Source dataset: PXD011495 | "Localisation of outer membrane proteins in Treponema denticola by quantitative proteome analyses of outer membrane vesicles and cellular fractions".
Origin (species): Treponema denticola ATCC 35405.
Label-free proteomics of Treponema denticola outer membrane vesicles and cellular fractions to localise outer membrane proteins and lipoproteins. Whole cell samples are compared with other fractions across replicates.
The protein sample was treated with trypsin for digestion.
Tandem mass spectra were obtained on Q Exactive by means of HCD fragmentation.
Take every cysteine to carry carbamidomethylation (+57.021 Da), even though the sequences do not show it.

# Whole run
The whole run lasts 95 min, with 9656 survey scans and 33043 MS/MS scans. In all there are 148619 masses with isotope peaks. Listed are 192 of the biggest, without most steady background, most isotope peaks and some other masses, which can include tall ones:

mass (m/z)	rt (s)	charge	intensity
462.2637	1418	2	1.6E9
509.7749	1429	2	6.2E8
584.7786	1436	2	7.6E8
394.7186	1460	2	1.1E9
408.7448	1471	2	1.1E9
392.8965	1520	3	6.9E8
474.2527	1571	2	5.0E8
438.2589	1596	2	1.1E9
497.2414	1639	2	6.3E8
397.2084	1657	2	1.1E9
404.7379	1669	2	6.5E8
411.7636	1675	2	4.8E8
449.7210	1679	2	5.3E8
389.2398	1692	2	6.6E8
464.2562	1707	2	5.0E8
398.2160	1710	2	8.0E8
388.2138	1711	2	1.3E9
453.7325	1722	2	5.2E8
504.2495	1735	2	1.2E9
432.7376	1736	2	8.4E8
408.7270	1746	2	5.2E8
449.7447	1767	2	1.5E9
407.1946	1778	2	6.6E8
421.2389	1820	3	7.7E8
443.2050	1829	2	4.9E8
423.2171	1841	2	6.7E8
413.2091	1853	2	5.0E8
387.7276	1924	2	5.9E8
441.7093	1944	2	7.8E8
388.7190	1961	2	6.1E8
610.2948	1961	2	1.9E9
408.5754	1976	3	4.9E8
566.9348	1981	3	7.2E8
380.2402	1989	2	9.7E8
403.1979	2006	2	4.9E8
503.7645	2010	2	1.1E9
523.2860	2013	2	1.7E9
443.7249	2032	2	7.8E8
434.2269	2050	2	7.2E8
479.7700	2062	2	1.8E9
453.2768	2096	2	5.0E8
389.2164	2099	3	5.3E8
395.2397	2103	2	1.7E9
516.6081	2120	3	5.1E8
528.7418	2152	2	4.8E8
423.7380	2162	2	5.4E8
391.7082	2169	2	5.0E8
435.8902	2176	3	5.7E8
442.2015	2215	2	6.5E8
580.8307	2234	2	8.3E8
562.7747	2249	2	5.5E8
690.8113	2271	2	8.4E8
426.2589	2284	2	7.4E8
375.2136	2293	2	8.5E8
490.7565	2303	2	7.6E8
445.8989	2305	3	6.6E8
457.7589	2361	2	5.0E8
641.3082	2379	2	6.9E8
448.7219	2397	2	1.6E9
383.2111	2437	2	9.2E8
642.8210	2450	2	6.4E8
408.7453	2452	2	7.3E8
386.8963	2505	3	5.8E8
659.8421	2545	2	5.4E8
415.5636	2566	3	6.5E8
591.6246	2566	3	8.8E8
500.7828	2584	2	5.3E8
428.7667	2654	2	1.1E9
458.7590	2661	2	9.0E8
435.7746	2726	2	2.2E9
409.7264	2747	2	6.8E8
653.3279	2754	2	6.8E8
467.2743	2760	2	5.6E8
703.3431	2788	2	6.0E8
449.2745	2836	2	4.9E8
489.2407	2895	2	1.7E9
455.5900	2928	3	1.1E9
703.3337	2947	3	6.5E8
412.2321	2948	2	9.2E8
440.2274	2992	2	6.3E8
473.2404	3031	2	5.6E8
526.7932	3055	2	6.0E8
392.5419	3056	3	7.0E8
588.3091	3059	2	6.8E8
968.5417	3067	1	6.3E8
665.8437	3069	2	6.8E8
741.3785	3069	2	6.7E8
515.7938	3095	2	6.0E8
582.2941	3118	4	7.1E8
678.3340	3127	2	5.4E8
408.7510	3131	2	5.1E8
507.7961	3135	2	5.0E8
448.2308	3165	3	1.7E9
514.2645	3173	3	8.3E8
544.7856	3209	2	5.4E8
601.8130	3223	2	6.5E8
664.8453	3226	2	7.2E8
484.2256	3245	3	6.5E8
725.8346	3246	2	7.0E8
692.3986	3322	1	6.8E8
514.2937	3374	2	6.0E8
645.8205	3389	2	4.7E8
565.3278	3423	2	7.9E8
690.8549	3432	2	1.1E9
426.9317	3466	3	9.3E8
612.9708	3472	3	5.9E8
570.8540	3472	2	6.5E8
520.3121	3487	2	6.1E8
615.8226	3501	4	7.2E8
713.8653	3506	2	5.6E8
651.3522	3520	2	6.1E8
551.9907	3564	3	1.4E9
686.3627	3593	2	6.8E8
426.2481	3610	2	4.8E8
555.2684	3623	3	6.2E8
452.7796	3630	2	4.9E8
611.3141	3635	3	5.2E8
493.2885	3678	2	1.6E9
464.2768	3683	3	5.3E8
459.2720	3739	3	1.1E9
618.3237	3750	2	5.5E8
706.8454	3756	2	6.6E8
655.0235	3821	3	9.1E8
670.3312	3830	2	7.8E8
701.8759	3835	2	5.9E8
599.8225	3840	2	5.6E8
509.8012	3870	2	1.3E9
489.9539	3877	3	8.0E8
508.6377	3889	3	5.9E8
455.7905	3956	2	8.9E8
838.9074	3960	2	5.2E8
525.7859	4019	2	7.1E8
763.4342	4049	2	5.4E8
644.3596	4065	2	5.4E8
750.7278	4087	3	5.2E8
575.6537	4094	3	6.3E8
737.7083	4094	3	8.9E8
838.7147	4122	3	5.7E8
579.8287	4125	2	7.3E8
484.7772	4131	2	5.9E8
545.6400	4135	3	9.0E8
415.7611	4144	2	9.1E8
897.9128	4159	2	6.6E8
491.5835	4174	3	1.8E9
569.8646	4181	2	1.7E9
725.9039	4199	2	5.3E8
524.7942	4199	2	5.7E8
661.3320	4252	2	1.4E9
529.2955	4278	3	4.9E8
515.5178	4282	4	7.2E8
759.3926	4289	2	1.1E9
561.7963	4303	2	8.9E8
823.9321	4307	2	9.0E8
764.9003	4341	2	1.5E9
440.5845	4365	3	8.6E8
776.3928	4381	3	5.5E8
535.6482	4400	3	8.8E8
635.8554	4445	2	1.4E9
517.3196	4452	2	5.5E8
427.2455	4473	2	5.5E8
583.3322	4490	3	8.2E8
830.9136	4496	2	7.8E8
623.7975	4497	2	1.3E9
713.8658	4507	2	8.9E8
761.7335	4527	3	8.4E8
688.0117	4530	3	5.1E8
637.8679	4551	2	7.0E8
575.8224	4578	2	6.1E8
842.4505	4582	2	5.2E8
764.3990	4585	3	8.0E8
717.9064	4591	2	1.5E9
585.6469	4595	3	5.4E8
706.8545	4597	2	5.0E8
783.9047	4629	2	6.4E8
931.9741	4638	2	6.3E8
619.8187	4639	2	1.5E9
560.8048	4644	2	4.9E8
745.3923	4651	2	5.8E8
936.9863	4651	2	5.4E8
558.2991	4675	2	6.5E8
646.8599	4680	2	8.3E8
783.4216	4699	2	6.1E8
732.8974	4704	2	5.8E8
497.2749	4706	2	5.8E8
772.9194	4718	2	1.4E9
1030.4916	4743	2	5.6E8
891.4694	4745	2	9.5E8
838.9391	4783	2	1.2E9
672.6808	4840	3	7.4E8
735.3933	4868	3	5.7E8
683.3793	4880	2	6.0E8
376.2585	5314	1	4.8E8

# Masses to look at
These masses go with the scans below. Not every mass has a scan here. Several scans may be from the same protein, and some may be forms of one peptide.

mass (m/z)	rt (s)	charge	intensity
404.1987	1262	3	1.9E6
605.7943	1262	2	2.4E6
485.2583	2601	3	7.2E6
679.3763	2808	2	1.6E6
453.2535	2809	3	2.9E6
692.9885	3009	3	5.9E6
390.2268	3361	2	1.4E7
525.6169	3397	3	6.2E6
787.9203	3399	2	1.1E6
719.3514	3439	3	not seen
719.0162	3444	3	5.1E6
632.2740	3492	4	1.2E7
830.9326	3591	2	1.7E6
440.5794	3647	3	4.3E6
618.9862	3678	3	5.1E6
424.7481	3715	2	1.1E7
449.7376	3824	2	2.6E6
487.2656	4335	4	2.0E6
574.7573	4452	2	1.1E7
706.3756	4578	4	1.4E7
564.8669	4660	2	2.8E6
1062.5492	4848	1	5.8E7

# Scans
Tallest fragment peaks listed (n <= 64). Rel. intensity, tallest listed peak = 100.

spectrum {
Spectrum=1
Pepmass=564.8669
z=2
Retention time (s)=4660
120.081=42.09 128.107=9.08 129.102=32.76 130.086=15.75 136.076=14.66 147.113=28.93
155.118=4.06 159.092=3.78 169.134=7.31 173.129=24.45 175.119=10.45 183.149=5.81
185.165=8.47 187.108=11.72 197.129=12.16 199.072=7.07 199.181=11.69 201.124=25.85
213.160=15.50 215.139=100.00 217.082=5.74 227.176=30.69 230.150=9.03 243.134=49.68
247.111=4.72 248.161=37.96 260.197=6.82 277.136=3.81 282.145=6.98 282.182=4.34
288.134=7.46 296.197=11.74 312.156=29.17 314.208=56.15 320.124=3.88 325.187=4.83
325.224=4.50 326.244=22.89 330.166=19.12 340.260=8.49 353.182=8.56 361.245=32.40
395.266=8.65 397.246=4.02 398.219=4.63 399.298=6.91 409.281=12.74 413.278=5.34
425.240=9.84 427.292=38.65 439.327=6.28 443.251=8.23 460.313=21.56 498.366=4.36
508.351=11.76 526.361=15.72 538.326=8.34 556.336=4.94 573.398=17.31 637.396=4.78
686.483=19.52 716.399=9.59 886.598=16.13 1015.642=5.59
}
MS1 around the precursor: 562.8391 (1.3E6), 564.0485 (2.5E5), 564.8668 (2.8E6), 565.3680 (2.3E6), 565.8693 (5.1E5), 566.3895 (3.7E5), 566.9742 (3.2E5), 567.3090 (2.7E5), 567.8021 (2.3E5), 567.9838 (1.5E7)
ID: IESILLVITK
Confidence: 99%
From: Selenocysteine-specific translation elongation factor (selB, Q73LA2)
Peak annotations:
129.102 → y1-18
130.086 → y1-17
147.113 → y1
173.129 → int SI-28
185.165 → int LV-28
199.072 → int ES-18
199.181 → int IL-28
201.124 → int SI
213.160 → int LV
215.139 → a2
217.082 → int ES
227.176 → int IL
230.150 → y2-18
243.134 → b2
248.161 → y2
296.197 → int SIL-18
312.156 → b3-18
314.208 → int SIL
326.244 → int LLV
330.166 → b3
340.260 → int ILL
361.245 → y3
425.240 → b4-18
427.292 → int SILL
439.327 → int ILLV
443.251 → b4
460.313 → y4
538.326 → b5-18
556.336 → b5
573.398 → y5
686.483 → y6
886.598 → y8
1015.642 → y9

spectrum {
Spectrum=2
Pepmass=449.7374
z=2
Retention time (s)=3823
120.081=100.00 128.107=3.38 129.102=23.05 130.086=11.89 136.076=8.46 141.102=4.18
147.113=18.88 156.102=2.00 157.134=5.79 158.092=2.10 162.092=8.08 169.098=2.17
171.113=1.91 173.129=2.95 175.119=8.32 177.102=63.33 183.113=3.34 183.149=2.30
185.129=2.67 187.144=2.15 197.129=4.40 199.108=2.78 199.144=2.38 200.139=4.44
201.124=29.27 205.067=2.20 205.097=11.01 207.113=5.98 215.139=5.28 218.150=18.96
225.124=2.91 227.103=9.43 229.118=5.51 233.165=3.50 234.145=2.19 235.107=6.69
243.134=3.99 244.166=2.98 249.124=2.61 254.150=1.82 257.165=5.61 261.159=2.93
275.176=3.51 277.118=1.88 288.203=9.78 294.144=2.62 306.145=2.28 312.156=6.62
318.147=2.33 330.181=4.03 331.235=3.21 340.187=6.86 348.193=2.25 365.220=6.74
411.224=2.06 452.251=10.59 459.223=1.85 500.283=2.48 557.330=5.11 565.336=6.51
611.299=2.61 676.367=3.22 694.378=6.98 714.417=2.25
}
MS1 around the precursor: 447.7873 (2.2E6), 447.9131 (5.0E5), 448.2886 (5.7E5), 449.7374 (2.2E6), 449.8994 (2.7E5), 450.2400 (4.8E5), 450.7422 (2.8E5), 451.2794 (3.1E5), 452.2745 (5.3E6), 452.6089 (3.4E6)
ID: GFELSFAK
Confidence: 99%
From: DUF4299 domain-containing protein (TDE_0288, Q73R05)
Peak annotations:
120.081 → immonium F
129.102 → y1-18
130.086 → y1-17
147.113 → y1
177.102 → a2
200.139 → y2-18
201.124 → y2-17
205.097 → b2
207.113 → int SF-28
215.139 → int EL-28
218.150 → y2
225.124 → int EL-18
235.107 → int SF
243.134 → int EL
249.124 → int FE-28
277.118 → int FE
306.145 → a3
348.193 → y3-17
365.220 → y3
452.251 → y4
565.336 → y5
676.367 → y6-18
694.378 → y6

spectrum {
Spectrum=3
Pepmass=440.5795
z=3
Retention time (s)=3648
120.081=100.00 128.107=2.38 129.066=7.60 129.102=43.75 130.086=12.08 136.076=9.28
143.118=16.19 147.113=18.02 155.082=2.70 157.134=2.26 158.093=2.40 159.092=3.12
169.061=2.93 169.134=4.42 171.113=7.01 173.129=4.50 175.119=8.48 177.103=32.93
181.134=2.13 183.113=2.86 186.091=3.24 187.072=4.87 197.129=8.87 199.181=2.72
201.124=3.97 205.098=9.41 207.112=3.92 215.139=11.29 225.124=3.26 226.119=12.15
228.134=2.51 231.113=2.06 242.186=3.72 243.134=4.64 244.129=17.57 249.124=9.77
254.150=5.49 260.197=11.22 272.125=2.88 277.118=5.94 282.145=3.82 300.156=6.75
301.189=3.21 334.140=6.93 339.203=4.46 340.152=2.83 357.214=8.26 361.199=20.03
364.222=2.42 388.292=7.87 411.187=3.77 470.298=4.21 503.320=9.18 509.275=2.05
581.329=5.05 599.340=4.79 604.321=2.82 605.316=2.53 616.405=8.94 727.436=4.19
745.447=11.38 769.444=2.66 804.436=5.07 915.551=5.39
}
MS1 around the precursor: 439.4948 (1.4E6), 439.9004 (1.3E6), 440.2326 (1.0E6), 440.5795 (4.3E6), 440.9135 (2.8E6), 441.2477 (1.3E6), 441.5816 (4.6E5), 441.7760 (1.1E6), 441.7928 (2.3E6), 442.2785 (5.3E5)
ID: AGFEGIEIDKIK
Confidence: 99%
From: Selenocysteine-specific translation elongation factor (selB, Q73LA2)
Peak annotations:
120.081 → immonium F
129.066 → b2
129.102 → y1-18
130.086 → y1-17
147.113 → y1
242.186 → y2-18
260.197 → y2
282.145 → int EGI-18
300.156 → int EGI
334.140 → int GFE
357.214 → int IDK
364.222 → y6-18^2
388.292 → y3
470.298 → int IDKI
503.320 → y4
616.405 → y5
727.436 → y6-18
745.447 → y6
915.551 → y8

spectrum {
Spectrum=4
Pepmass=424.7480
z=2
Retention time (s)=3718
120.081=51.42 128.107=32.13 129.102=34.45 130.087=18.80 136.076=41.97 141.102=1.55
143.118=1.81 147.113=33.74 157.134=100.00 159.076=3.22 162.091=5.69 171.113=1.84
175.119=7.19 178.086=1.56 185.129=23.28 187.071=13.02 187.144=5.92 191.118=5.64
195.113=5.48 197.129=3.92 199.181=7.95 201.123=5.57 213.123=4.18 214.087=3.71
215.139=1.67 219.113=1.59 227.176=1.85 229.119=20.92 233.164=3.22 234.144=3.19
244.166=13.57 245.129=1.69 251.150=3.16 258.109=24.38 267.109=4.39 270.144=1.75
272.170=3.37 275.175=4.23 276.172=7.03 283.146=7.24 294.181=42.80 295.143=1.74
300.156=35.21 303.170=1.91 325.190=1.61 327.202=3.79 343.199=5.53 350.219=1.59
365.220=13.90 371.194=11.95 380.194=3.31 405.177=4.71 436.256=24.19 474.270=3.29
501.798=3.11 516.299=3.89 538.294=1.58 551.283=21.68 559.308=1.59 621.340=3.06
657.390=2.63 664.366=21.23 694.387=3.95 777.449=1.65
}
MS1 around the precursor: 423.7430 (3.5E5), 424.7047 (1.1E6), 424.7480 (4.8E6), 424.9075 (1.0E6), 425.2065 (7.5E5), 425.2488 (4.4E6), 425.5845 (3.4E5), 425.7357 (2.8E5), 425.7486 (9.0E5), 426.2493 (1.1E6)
ID: ALLDAAFK
Confidence: 99%
From: Selenocysteine-specific translation elongation factor (selB, Q73LA2)
Peak annotations:
120.081 → immonium F
129.102 → y1-18
130.087 → y1-17
147.113 → y1
157.134 → a2
159.076 → int DA-28
185.129 → b2
187.071 → int DA
191.118 → int AF-28
199.181 → int LL-28
201.123 → int LD-28
219.113 → int AF
227.176 → int LL
229.119 → int LD
258.109 → int DAA
276.172 → y2-18
294.181 → y2
300.156 → int LDA
365.220 → y3
371.194 → int LDAA
405.177 → int DAAF
436.256 → y4
551.283 → y5
664.366 → y6
777.449 → y7

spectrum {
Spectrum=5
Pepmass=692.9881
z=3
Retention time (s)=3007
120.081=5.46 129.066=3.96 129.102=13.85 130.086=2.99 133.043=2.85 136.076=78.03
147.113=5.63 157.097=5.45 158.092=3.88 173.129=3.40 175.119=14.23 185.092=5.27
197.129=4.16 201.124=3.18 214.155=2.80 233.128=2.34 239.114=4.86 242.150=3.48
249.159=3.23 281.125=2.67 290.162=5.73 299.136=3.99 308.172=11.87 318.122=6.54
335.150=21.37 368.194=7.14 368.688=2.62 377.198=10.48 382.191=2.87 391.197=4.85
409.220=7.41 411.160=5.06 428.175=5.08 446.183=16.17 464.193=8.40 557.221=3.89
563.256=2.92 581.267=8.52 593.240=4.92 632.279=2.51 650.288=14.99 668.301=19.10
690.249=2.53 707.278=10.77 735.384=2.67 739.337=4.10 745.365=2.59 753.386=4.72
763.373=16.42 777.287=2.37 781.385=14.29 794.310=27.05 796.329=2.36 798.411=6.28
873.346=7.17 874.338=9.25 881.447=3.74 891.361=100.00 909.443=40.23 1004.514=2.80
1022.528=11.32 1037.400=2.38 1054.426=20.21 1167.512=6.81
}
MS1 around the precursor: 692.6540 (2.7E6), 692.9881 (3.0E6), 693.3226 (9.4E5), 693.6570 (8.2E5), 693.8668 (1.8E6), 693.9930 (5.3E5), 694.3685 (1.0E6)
ID: GLHTGDSLQIYPSNEECR via the M+1 peak
Confidence: 99%
From: Selenocysteine-specific translation elongation factor (selB, Q73LA2)
Peak annotations:
133.043 → immonium C(cam)
136.076 → immonium Y
157.097 → int PS-28
158.092 → y1-17
173.129 → int SL-28
175.119 → y1
185.092 → int PS
201.124 → int SL
214.155 → int LQ-28
239.114 → int HT
242.150 → int LQ
281.125 → int PSN-18
290.162 → b3-18
299.136 → int PSN
308.172 → b3
318.122 → y2-17
335.150 → y2
382.191 → b8-18^2
391.197 → b8^2
409.220 → b4
411.160 → int HTGD
428.175 → int PSNE
446.183 → y7^2
464.193 → y3
557.221 → int PSNEE
563.256 → b6-18
581.267 → b6
593.240 → y4
650.288 → b7-18
668.301 → b7
690.249 → y5-17
707.278 → y5
739.337 → y12-18^2
753.386 → a8
763.373 → b8-18
777.287 → y6-17
781.385 → b8
794.310 → y6
873.346 → y7-18
874.338 → y7-17
881.447 → a9
891.361 → y7
909.443 → b9
1004.514 → b10-18
1022.528 → b10
1037.400 → y8-17
1054.426 → y8
1167.512 → y9

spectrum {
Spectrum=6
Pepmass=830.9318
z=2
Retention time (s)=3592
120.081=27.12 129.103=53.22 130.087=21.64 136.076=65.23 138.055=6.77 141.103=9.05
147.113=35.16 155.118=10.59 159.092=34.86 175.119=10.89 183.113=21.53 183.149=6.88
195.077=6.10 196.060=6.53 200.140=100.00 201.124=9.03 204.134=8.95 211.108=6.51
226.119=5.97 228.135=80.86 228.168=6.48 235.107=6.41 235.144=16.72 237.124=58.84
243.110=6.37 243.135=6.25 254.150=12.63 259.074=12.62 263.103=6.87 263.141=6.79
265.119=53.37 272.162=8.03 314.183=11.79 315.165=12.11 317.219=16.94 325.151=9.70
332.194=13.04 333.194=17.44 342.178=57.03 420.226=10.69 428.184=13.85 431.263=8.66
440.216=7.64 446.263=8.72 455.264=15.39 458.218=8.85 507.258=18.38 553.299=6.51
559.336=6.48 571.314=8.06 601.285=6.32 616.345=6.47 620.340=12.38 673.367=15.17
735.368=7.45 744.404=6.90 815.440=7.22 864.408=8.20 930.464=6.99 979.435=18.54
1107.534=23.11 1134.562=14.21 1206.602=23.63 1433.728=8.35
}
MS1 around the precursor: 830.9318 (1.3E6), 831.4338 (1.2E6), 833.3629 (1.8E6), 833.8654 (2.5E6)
ID: NINIVKDEDISSWK
Confidence: 99%
From: DUF4299 domain-containing protein (TDE_0288, Q73R05)
Peak annotations:
129.103 → y1-18
130.087 → y1-17
147.113 → y1
159.092 → immonium W
183.113 → int IS-18
200.140 → a2
201.124 → int IS
211.108 → b2-17
228.135 → b2
314.183 → a3
325.151 → b3-17
333.194 → y2
342.178 → b3
420.226 → y3
455.264 → b4
507.258 → y4
620.340 → y5
735.368 → y6
864.408 → y7
979.435 → y8
1107.534 → y9
1206.602 → y10
1433.728 → y12

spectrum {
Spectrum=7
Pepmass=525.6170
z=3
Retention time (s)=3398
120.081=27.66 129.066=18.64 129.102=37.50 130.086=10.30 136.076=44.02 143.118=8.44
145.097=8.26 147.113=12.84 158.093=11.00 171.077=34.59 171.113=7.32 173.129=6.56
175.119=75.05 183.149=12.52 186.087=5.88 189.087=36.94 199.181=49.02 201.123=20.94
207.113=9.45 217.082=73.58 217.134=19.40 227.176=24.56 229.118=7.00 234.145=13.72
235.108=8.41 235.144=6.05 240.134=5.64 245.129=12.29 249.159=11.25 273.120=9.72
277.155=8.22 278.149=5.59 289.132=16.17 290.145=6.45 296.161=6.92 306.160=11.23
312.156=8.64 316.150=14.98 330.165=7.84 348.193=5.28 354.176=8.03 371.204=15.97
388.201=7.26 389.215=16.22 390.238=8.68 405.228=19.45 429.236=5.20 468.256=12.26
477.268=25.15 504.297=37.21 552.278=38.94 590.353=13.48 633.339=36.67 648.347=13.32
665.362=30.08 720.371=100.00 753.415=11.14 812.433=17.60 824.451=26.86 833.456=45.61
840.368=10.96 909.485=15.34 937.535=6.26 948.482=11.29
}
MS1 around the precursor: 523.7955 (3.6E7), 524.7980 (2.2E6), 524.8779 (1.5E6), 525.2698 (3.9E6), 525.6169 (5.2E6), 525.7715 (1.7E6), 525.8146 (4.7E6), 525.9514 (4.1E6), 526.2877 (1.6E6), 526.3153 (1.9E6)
ID: KQNPPTPFLYVDR
Confidence: 99%
From: Selenocysteine-specific translation elongation factor (selB, Q73LA2)
Peak annotations:
120.081 → b2-18^2
136.076 → immonium Y
158.093 → y1-17
175.119 → y1
240.134 → b2-17
273.120 → y2-17
278.149 → int PPT-18
290.145 → y2
296.161 → int PPT
354.176 → b3-17
371.204 → b3
389.215 → y3
468.256 → b4
552.278 → y4
648.347 → b6-18
665.362 → y5
812.433 → y6
909.485 → y7
Another precursor seems to contribute: ILAYISGVSK [z=2] - y1 147.113, b2 227.176, y2 234.145, y4 390.238, y5 477.268, y6 590.353, y7 753.415, y8 824.451, y9 937.535

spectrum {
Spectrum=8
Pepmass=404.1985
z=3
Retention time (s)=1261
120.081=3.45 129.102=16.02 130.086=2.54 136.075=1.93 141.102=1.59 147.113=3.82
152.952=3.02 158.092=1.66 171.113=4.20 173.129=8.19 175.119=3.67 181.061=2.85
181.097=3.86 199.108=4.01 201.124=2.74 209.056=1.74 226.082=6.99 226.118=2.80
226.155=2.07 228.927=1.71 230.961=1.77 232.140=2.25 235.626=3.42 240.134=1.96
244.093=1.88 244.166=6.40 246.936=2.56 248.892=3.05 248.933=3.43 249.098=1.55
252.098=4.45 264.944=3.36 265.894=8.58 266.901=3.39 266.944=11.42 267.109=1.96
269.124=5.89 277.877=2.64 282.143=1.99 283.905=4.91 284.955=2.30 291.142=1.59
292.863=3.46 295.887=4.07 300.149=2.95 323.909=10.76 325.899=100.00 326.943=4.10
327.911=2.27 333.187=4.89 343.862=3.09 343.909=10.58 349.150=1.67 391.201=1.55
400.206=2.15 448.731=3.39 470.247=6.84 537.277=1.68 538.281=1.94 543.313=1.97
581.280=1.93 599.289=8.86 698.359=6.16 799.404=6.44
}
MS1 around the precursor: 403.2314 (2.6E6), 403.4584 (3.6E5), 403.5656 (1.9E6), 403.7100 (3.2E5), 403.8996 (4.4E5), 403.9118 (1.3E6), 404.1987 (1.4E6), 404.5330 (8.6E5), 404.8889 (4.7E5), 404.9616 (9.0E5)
ID: ENAPTVEHTGR
Confidence: 99%
From: Penicillin-binding protein (TDE_1314, Q73N42)
Peak annotations:
158.092 → y1-17
175.119 → y1
226.082 → b2-18
232.140 → y2
235.626 → y4^2
244.093 → b2
291.142 → y5-18^2
300.149 → y5^2
333.187 → y3
391.201 → y7-18^2
400.206 → y7^2
448.731 → y8^2
470.247 → y4
581.280 → y5-18
599.289 → y5
698.359 → y6
799.404 → y7

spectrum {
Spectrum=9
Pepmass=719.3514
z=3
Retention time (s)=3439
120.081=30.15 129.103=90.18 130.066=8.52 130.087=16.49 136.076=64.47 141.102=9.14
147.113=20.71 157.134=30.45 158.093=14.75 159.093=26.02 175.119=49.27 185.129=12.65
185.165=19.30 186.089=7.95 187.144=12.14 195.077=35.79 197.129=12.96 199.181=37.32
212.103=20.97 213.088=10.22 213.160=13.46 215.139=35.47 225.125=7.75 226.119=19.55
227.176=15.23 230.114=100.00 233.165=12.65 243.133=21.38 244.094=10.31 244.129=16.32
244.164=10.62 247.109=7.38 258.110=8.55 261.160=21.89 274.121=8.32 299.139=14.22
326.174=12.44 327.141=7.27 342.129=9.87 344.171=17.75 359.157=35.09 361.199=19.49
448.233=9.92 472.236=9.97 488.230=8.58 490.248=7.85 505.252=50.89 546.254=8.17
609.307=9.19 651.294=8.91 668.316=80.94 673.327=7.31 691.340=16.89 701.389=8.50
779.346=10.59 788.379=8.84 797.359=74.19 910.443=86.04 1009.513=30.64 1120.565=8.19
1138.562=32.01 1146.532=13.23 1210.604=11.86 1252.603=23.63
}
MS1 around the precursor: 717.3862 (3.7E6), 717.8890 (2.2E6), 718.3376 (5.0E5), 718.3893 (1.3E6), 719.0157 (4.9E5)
ID: TQELTSDKNEVIEYGSWR via the M+1 peak
Confidence: 99%
From: Selenocysteine-specific translation elongation factor (selB, Q73LA2)
Peak annotations:
136.076 → immonium Y
158.093 → y1-17
159.093 → immonium W
175.119 → y1
185.165 → int VI-28
187.144 → int LT-28
197.129 → int LT-18
212.103 → b2-18
213.088 → b2-17
213.160 → int VI
215.139 → int LT
225.125 → int EL-18
230.114 → b2
243.133 → int EL
244.094 → int NE
244.129 → int DK
258.110 → int QE
274.121 → int SW
342.129 → b3-17
344.171 → y2-17
359.157 → b3
361.199 → y2
448.233 → y3
472.236 → b4
488.230 → y4-17
505.252 → y4
651.294 → y5-17
668.316 → y5
779.346 → y6-18
797.359 → y6
910.443 → y7
1009.513 → y8
1138.562 → y9
1146.532 → b10
1252.603 → y10

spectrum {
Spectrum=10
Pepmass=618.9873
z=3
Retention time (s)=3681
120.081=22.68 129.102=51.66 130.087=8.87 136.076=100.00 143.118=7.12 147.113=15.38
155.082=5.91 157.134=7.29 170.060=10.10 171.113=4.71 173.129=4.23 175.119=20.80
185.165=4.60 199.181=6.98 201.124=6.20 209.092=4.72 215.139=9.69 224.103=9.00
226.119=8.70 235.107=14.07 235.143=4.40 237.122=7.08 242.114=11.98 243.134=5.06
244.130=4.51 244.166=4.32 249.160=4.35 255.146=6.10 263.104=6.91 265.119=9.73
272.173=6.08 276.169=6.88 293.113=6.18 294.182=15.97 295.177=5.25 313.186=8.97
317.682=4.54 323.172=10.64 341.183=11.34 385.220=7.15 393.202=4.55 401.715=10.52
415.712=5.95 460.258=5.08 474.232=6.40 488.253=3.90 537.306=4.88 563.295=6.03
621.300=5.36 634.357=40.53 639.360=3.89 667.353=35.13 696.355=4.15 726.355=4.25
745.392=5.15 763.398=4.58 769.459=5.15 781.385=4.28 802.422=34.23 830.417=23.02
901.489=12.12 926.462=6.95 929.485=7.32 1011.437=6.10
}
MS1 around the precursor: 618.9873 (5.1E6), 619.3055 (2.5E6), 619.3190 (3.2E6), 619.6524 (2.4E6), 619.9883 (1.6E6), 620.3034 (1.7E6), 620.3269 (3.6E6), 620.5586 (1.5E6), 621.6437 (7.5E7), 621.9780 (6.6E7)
ID: LDRPANYVYEPGSVFK
Confidence: 99%
From: Penicillin-binding protein (TDE_1314, Q73N42)
Peak annotations:
120.081 → immonium F
129.102 → y1-18
130.087 → y1-17
136.076 → immonium Y
147.113 → y1
155.082 → int PG
201.124 → a2
224.103 → int PGS-18
226.119 → int GSV-18
242.114 → int PGS
244.130 → int GSV
265.119 → int YE-28
276.169 → y2-18
293.113 → int YE
294.182 → y2
317.682 → y6^2
341.183 → int PGSV
385.220 → b3
415.712 → b7^2
488.253 → int PGSVF
537.306 → y5
634.357 → y6
639.360 → a6
667.353 → b6
745.392 → y7-18
763.398 → y7
781.385 → b14^2
802.422 → a7
830.417 → b7
901.489 → a8
926.462 → y8
929.485 → b8

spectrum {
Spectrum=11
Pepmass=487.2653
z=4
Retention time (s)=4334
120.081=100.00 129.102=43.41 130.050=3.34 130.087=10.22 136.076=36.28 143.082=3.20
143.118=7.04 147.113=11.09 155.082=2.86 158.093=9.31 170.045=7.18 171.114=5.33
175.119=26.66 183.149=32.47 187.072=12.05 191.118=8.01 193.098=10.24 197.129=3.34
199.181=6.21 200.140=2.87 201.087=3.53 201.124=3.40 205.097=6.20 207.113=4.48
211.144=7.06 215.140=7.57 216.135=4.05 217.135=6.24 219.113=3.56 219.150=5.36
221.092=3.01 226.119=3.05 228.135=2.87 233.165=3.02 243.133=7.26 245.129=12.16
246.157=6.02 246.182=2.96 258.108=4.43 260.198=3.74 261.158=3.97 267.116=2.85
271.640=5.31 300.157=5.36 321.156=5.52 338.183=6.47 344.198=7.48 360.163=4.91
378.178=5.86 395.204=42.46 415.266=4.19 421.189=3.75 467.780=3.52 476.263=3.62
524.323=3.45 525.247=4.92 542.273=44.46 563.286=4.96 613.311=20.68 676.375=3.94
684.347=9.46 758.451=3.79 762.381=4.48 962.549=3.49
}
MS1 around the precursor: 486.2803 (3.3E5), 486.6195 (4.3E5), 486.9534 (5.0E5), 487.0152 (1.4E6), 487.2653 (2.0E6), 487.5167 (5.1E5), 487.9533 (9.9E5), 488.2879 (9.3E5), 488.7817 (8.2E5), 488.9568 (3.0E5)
ID: KASKPFVFGLGEAAFGYR via the M+1 peak
Confidence: 99%
From: Uncharacterized protein (TDE_0832, Q73PG7)
Peak annotations:
120.081 → immonium F
136.076 → immonium Y
143.082 → int AA
143.118 → int GL-28
158.093 → y1-17
171.114 → int GL
175.119 → y1
187.072 → int GE
191.118 → int AF-28
193.098 → int GY-28
200.140 → b2
201.087 → int EA
205.097 → int FG
216.135 → int SK
217.135 → int PF-28
219.113 → int AF
221.092 → int GY
228.135 → int GLG
245.129 → int PF
258.108 → int GEA
271.640 → y4^2
300.157 → int LGE
321.156 → y2-17
338.183 → y2
344.198 → int PFV
378.178 → y3-17
395.204 → y3
415.266 → b4
525.247 → y4-17
542.273 → y4
613.311 → y5
684.347 → y6
758.451 → b7
962.549 → b9

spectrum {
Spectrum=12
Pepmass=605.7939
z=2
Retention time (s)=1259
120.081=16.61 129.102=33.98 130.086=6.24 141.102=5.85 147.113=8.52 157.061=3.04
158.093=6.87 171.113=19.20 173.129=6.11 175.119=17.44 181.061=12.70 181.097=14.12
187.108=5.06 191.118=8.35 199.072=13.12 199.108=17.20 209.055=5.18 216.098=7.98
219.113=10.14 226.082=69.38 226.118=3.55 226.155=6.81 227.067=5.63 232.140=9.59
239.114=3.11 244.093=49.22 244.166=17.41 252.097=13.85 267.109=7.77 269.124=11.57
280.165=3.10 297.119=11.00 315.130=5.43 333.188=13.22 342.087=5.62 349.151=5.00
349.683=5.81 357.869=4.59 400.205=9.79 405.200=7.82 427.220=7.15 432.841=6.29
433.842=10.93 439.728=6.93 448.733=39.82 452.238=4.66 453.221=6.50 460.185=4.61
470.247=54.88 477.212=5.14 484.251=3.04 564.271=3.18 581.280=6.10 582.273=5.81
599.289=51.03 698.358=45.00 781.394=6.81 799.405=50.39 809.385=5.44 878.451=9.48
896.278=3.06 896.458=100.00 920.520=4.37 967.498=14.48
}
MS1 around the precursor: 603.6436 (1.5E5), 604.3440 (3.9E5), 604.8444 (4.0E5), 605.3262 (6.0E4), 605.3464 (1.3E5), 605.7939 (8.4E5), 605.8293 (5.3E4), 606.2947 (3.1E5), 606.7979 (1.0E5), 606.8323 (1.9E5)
Same neutral mass as scan 8, in a different charge state and at about the same time. Shared peaks include that scan's y2, y3, y4, y5, y6, y7, y7^2 and y8^2.
ID: ENAPTVEHTGR
Confidence: 99%
From: Penicillin-binding protein (TDE_1314, Q73N42)
Peak annotations:
158.093 → y1-17
171.113 → int PT-28
175.119 → y1
181.097 → int PT-18
199.108 → int PT
216.098 → a2
226.082 → b2-18
227.067 → b2-17
232.140 → y2
239.114 → int HT
244.093 → b2
267.109 → int EH
297.119 → b3-18
315.130 → b3
333.188 → y3
349.683 → y6^2
400.205 → y7^2
427.220 → int PTVE
439.728 → y8-18^2
448.733 → y8^2
452.238 → y4-18
453.221 → y4-17
470.247 → y4
484.251 → y9^2
581.280 → y5-18
599.289 → y5
698.358 → y6
781.394 → y7-18
799.405 → y7
878.451 → y8-18
896.458 → y8
967.498 → y9

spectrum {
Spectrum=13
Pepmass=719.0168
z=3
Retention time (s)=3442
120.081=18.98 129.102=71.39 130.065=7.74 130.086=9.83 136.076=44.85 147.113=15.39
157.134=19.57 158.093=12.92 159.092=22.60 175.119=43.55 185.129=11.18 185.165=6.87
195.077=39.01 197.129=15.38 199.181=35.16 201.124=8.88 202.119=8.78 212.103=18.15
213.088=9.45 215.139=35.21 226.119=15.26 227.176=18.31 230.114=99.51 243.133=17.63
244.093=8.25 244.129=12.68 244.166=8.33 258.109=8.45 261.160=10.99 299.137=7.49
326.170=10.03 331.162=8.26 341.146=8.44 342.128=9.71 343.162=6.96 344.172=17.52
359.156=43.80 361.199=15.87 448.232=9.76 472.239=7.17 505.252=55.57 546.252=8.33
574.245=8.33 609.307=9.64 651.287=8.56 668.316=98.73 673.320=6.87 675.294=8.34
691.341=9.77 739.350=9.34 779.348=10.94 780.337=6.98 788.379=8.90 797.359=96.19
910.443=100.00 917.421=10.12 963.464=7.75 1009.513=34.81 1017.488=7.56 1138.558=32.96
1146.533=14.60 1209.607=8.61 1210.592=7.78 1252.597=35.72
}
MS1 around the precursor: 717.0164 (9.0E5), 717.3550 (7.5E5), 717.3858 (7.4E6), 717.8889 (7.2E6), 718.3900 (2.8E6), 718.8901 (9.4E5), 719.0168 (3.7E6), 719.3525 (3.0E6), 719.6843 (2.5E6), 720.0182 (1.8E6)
ID: TQELTSDKNEVIEYGSWR
Confidence: 99%
From: Selenocysteine-specific translation elongation factor (selB, Q73LA2)
Peak annotations:
136.076 → immonium Y
158.093 → y1-17
159.092 → immonium W
175.119 → y1
197.129 → int LT-18
202.119 → a2
212.103 → b2-18
213.088 → b2-17
215.139 → int LT
230.114 → b2
243.133 → int EL
244.093 → int NE
244.129 → int DK
258.109 → int QE
331.162 → a3
341.146 → b3-18
342.128 → b3-17
343.162 → int NEV
344.172 → y2-17
359.156 → b3
361.199 → y2
448.232 → y3
472.239 → b4
505.252 → y4
651.287 → y5-17
668.316 → y5
779.348 → y6-18
780.337 → y6-17
797.359 → y6
910.443 → y7
963.464 → y16^2
1009.513 → y8
1017.488 → b9
1138.558 → y9
1146.533 → b10
1252.597 → y10

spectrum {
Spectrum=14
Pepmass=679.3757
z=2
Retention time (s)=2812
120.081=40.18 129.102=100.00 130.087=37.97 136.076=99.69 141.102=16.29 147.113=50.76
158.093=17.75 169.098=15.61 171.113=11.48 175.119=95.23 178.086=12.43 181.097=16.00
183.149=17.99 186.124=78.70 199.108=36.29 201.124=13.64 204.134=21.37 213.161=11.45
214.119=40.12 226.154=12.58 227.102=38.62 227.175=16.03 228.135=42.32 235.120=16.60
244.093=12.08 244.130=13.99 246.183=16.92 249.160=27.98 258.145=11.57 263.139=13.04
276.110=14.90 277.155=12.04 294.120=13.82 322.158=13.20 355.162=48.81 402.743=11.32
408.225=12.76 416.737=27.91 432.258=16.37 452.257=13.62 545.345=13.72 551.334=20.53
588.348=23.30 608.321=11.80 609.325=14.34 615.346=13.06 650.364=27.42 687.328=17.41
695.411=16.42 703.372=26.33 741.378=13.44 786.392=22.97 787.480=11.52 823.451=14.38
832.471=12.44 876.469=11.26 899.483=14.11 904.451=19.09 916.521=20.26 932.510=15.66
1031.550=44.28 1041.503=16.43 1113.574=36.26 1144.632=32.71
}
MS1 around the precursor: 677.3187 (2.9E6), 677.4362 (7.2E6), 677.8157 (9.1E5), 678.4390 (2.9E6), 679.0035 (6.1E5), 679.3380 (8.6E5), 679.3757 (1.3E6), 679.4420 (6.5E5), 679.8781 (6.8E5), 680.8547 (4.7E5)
ID: NVIDENKLSGIR
Confidence: 95%
From: Penicillin-binding protein (TDE_1314, Q73N42)
Peak annotations:
158.093 → y1-17
175.119 → y1
186.124 → a2
214.119 → b2
258.145 → int LSG
432.258 → y4
545.345 → y5
787.480 → y7
916.521 → y8
1031.550 → y9
1144.632 → y10
Another precursor seems to contribute: RPTSNMVIVDVK [z=2] - y1 147.113, y2 246.183, b6 687.328, b7 786.392, b8 899.483, b10 1113.574

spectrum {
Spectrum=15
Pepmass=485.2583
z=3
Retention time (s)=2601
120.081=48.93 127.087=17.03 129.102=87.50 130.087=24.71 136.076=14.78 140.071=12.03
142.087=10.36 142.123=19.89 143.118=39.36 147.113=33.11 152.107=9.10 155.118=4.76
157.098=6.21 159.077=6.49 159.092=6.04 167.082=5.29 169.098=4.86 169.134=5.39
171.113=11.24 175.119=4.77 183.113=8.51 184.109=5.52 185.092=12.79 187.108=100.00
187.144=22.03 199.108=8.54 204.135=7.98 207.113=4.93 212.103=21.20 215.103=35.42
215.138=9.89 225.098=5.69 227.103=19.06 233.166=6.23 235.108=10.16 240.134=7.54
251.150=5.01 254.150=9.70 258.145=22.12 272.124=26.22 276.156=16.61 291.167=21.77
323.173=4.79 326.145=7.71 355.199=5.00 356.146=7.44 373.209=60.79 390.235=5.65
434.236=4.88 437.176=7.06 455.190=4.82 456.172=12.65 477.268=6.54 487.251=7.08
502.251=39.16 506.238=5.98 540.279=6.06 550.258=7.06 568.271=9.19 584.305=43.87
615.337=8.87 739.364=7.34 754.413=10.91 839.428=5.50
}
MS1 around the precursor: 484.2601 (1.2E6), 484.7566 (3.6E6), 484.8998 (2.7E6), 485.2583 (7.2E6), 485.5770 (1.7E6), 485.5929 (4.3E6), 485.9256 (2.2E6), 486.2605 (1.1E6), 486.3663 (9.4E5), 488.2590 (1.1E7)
ID: LTGIETSHLPEEK
Confidence: 98%
From: Selenocysteine-specific translation elongation factor (selB, Q73LA2)
Peak annotations:
129.102 → y1-18
130.087 → y1-17
147.113 → y1
187.144 → a2
215.138 → b2
254.150 → b3-18
258.145 → y2-18
276.156 → y2
502.251 → y4
615.337 → b6
839.428 → b8

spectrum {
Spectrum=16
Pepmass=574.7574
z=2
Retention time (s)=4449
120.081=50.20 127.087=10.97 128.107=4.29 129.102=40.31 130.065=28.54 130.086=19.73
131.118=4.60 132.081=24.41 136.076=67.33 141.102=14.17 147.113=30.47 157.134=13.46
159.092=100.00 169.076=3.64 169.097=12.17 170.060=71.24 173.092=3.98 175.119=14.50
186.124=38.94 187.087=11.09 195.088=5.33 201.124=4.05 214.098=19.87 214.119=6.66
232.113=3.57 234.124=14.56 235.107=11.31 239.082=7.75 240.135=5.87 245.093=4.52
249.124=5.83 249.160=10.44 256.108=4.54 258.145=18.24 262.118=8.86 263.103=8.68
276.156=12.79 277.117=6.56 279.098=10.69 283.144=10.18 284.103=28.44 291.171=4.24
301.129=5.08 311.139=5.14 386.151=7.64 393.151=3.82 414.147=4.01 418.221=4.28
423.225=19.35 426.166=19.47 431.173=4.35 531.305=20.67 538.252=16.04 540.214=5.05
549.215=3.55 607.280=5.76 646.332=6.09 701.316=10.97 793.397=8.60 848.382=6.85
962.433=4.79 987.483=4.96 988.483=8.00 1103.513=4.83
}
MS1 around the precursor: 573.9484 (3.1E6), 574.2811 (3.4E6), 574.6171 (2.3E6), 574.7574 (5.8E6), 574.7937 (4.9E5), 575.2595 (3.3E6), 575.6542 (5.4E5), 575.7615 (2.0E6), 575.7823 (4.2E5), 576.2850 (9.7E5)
ID: WNFYDFEK
Confidence: 99%
From: Uncharacterized protein (TDE_0832, Q73PG7)
Peak annotations:
120.081 → immonium F
129.102 → y1-18
130.086 → y1-17
136.076 → immonium Y
147.113 → y1
159.092 → immonium W
234.124 → int NF-28
235.107 → int DF-28
249.124 → int FE-28
258.145 → y2-18
262.118 → int NF
263.103 → int DF
276.156 → y2
277.117 → int FE
279.098 → int YD
283.144 → int FY-28
284.103 → b2-17
301.129 → b2
311.139 → int FY
423.225 → y3
426.166 → int FYD
431.173 → b3-17
538.252 → y4
701.316 → y5
848.382 → y6
962.433 → y7

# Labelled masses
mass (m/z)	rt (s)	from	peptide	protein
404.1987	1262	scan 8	ENAPTVEHTGR	Penicillin-binding protein (Q73N42)
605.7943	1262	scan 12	ENAPTVEHTGR	Penicillin-binding protein (Q73N42)
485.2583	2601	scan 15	LTGIETSHLPEEK	selB
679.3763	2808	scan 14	NVIDENKLSGIR	Penicillin-binding protein (Q73N42)
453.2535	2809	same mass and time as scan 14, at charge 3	NVIDENKLSGIR	Penicillin-binding protein (Q73N42)
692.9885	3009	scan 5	GLHTGDSLQIYPSNEECR via the M+1 peak	selB
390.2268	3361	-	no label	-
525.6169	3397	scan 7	KQNPPTPFLYVDR	selB
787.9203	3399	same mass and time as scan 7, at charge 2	KQNPPTPFLYVDR	selB
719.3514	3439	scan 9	TQELTSDKNEVIEYGSWR via the M+1 peak	selB
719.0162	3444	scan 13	TQELTSDKNEVIEYGSWR	selB
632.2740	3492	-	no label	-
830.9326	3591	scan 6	NINIVKDEDISSWK	DUF4299 domain-containing protein (Q73R05)
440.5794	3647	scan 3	AGFEGIEIDKIK	selB
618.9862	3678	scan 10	LDRPANYVYEPGSVFK	Penicillin-binding protein (Q73N42)
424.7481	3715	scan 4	ALLDAAFK	selB
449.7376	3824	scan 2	GFELSFAK	DUF4299 domain-containing protein (Q73R05)
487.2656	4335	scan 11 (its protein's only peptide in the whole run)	KASKPFVFGLGEAAFGYR via the M+1 peak	Uncharacterized protein (Q73PG7) (rests on one peptide)
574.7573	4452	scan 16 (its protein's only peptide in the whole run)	WNFYDFEK	Uncharacterized protein (Q73PG7) (rests on one peptide)
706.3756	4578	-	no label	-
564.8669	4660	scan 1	IESILLVITK	selB
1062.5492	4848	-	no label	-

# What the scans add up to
- Scans 1, 3, 4, 5, 7, 9, 13 and 15: 7 peptides of Selenocysteine-specific translation elongation factor (selB, Q73LA2). These scans cover residues 22-34, 106-115, 172-184, 203-220, 393-410 and 484-503 of its 590 residues.
- Scans 2 and 6: 2 peptides of DUF4299 domain-containing protein (TDE_0288, Q73R05). These scans cover residues 72-79 and 234-247 of its 306 residues.
- Scans 8, 10, 12 and 14: 3 peptides of Penicillin-binding protein (TDE_1314, Q73N42). These scans cover residues 127-138, 257-272 and 543-553 of its 620 residues.
- Scans 11 and 16: 2 peptides of Uncharacterized protein (TDE_0832, Q73PG7). These scans cover residues 71-78 and 101-118 of its 148 residues.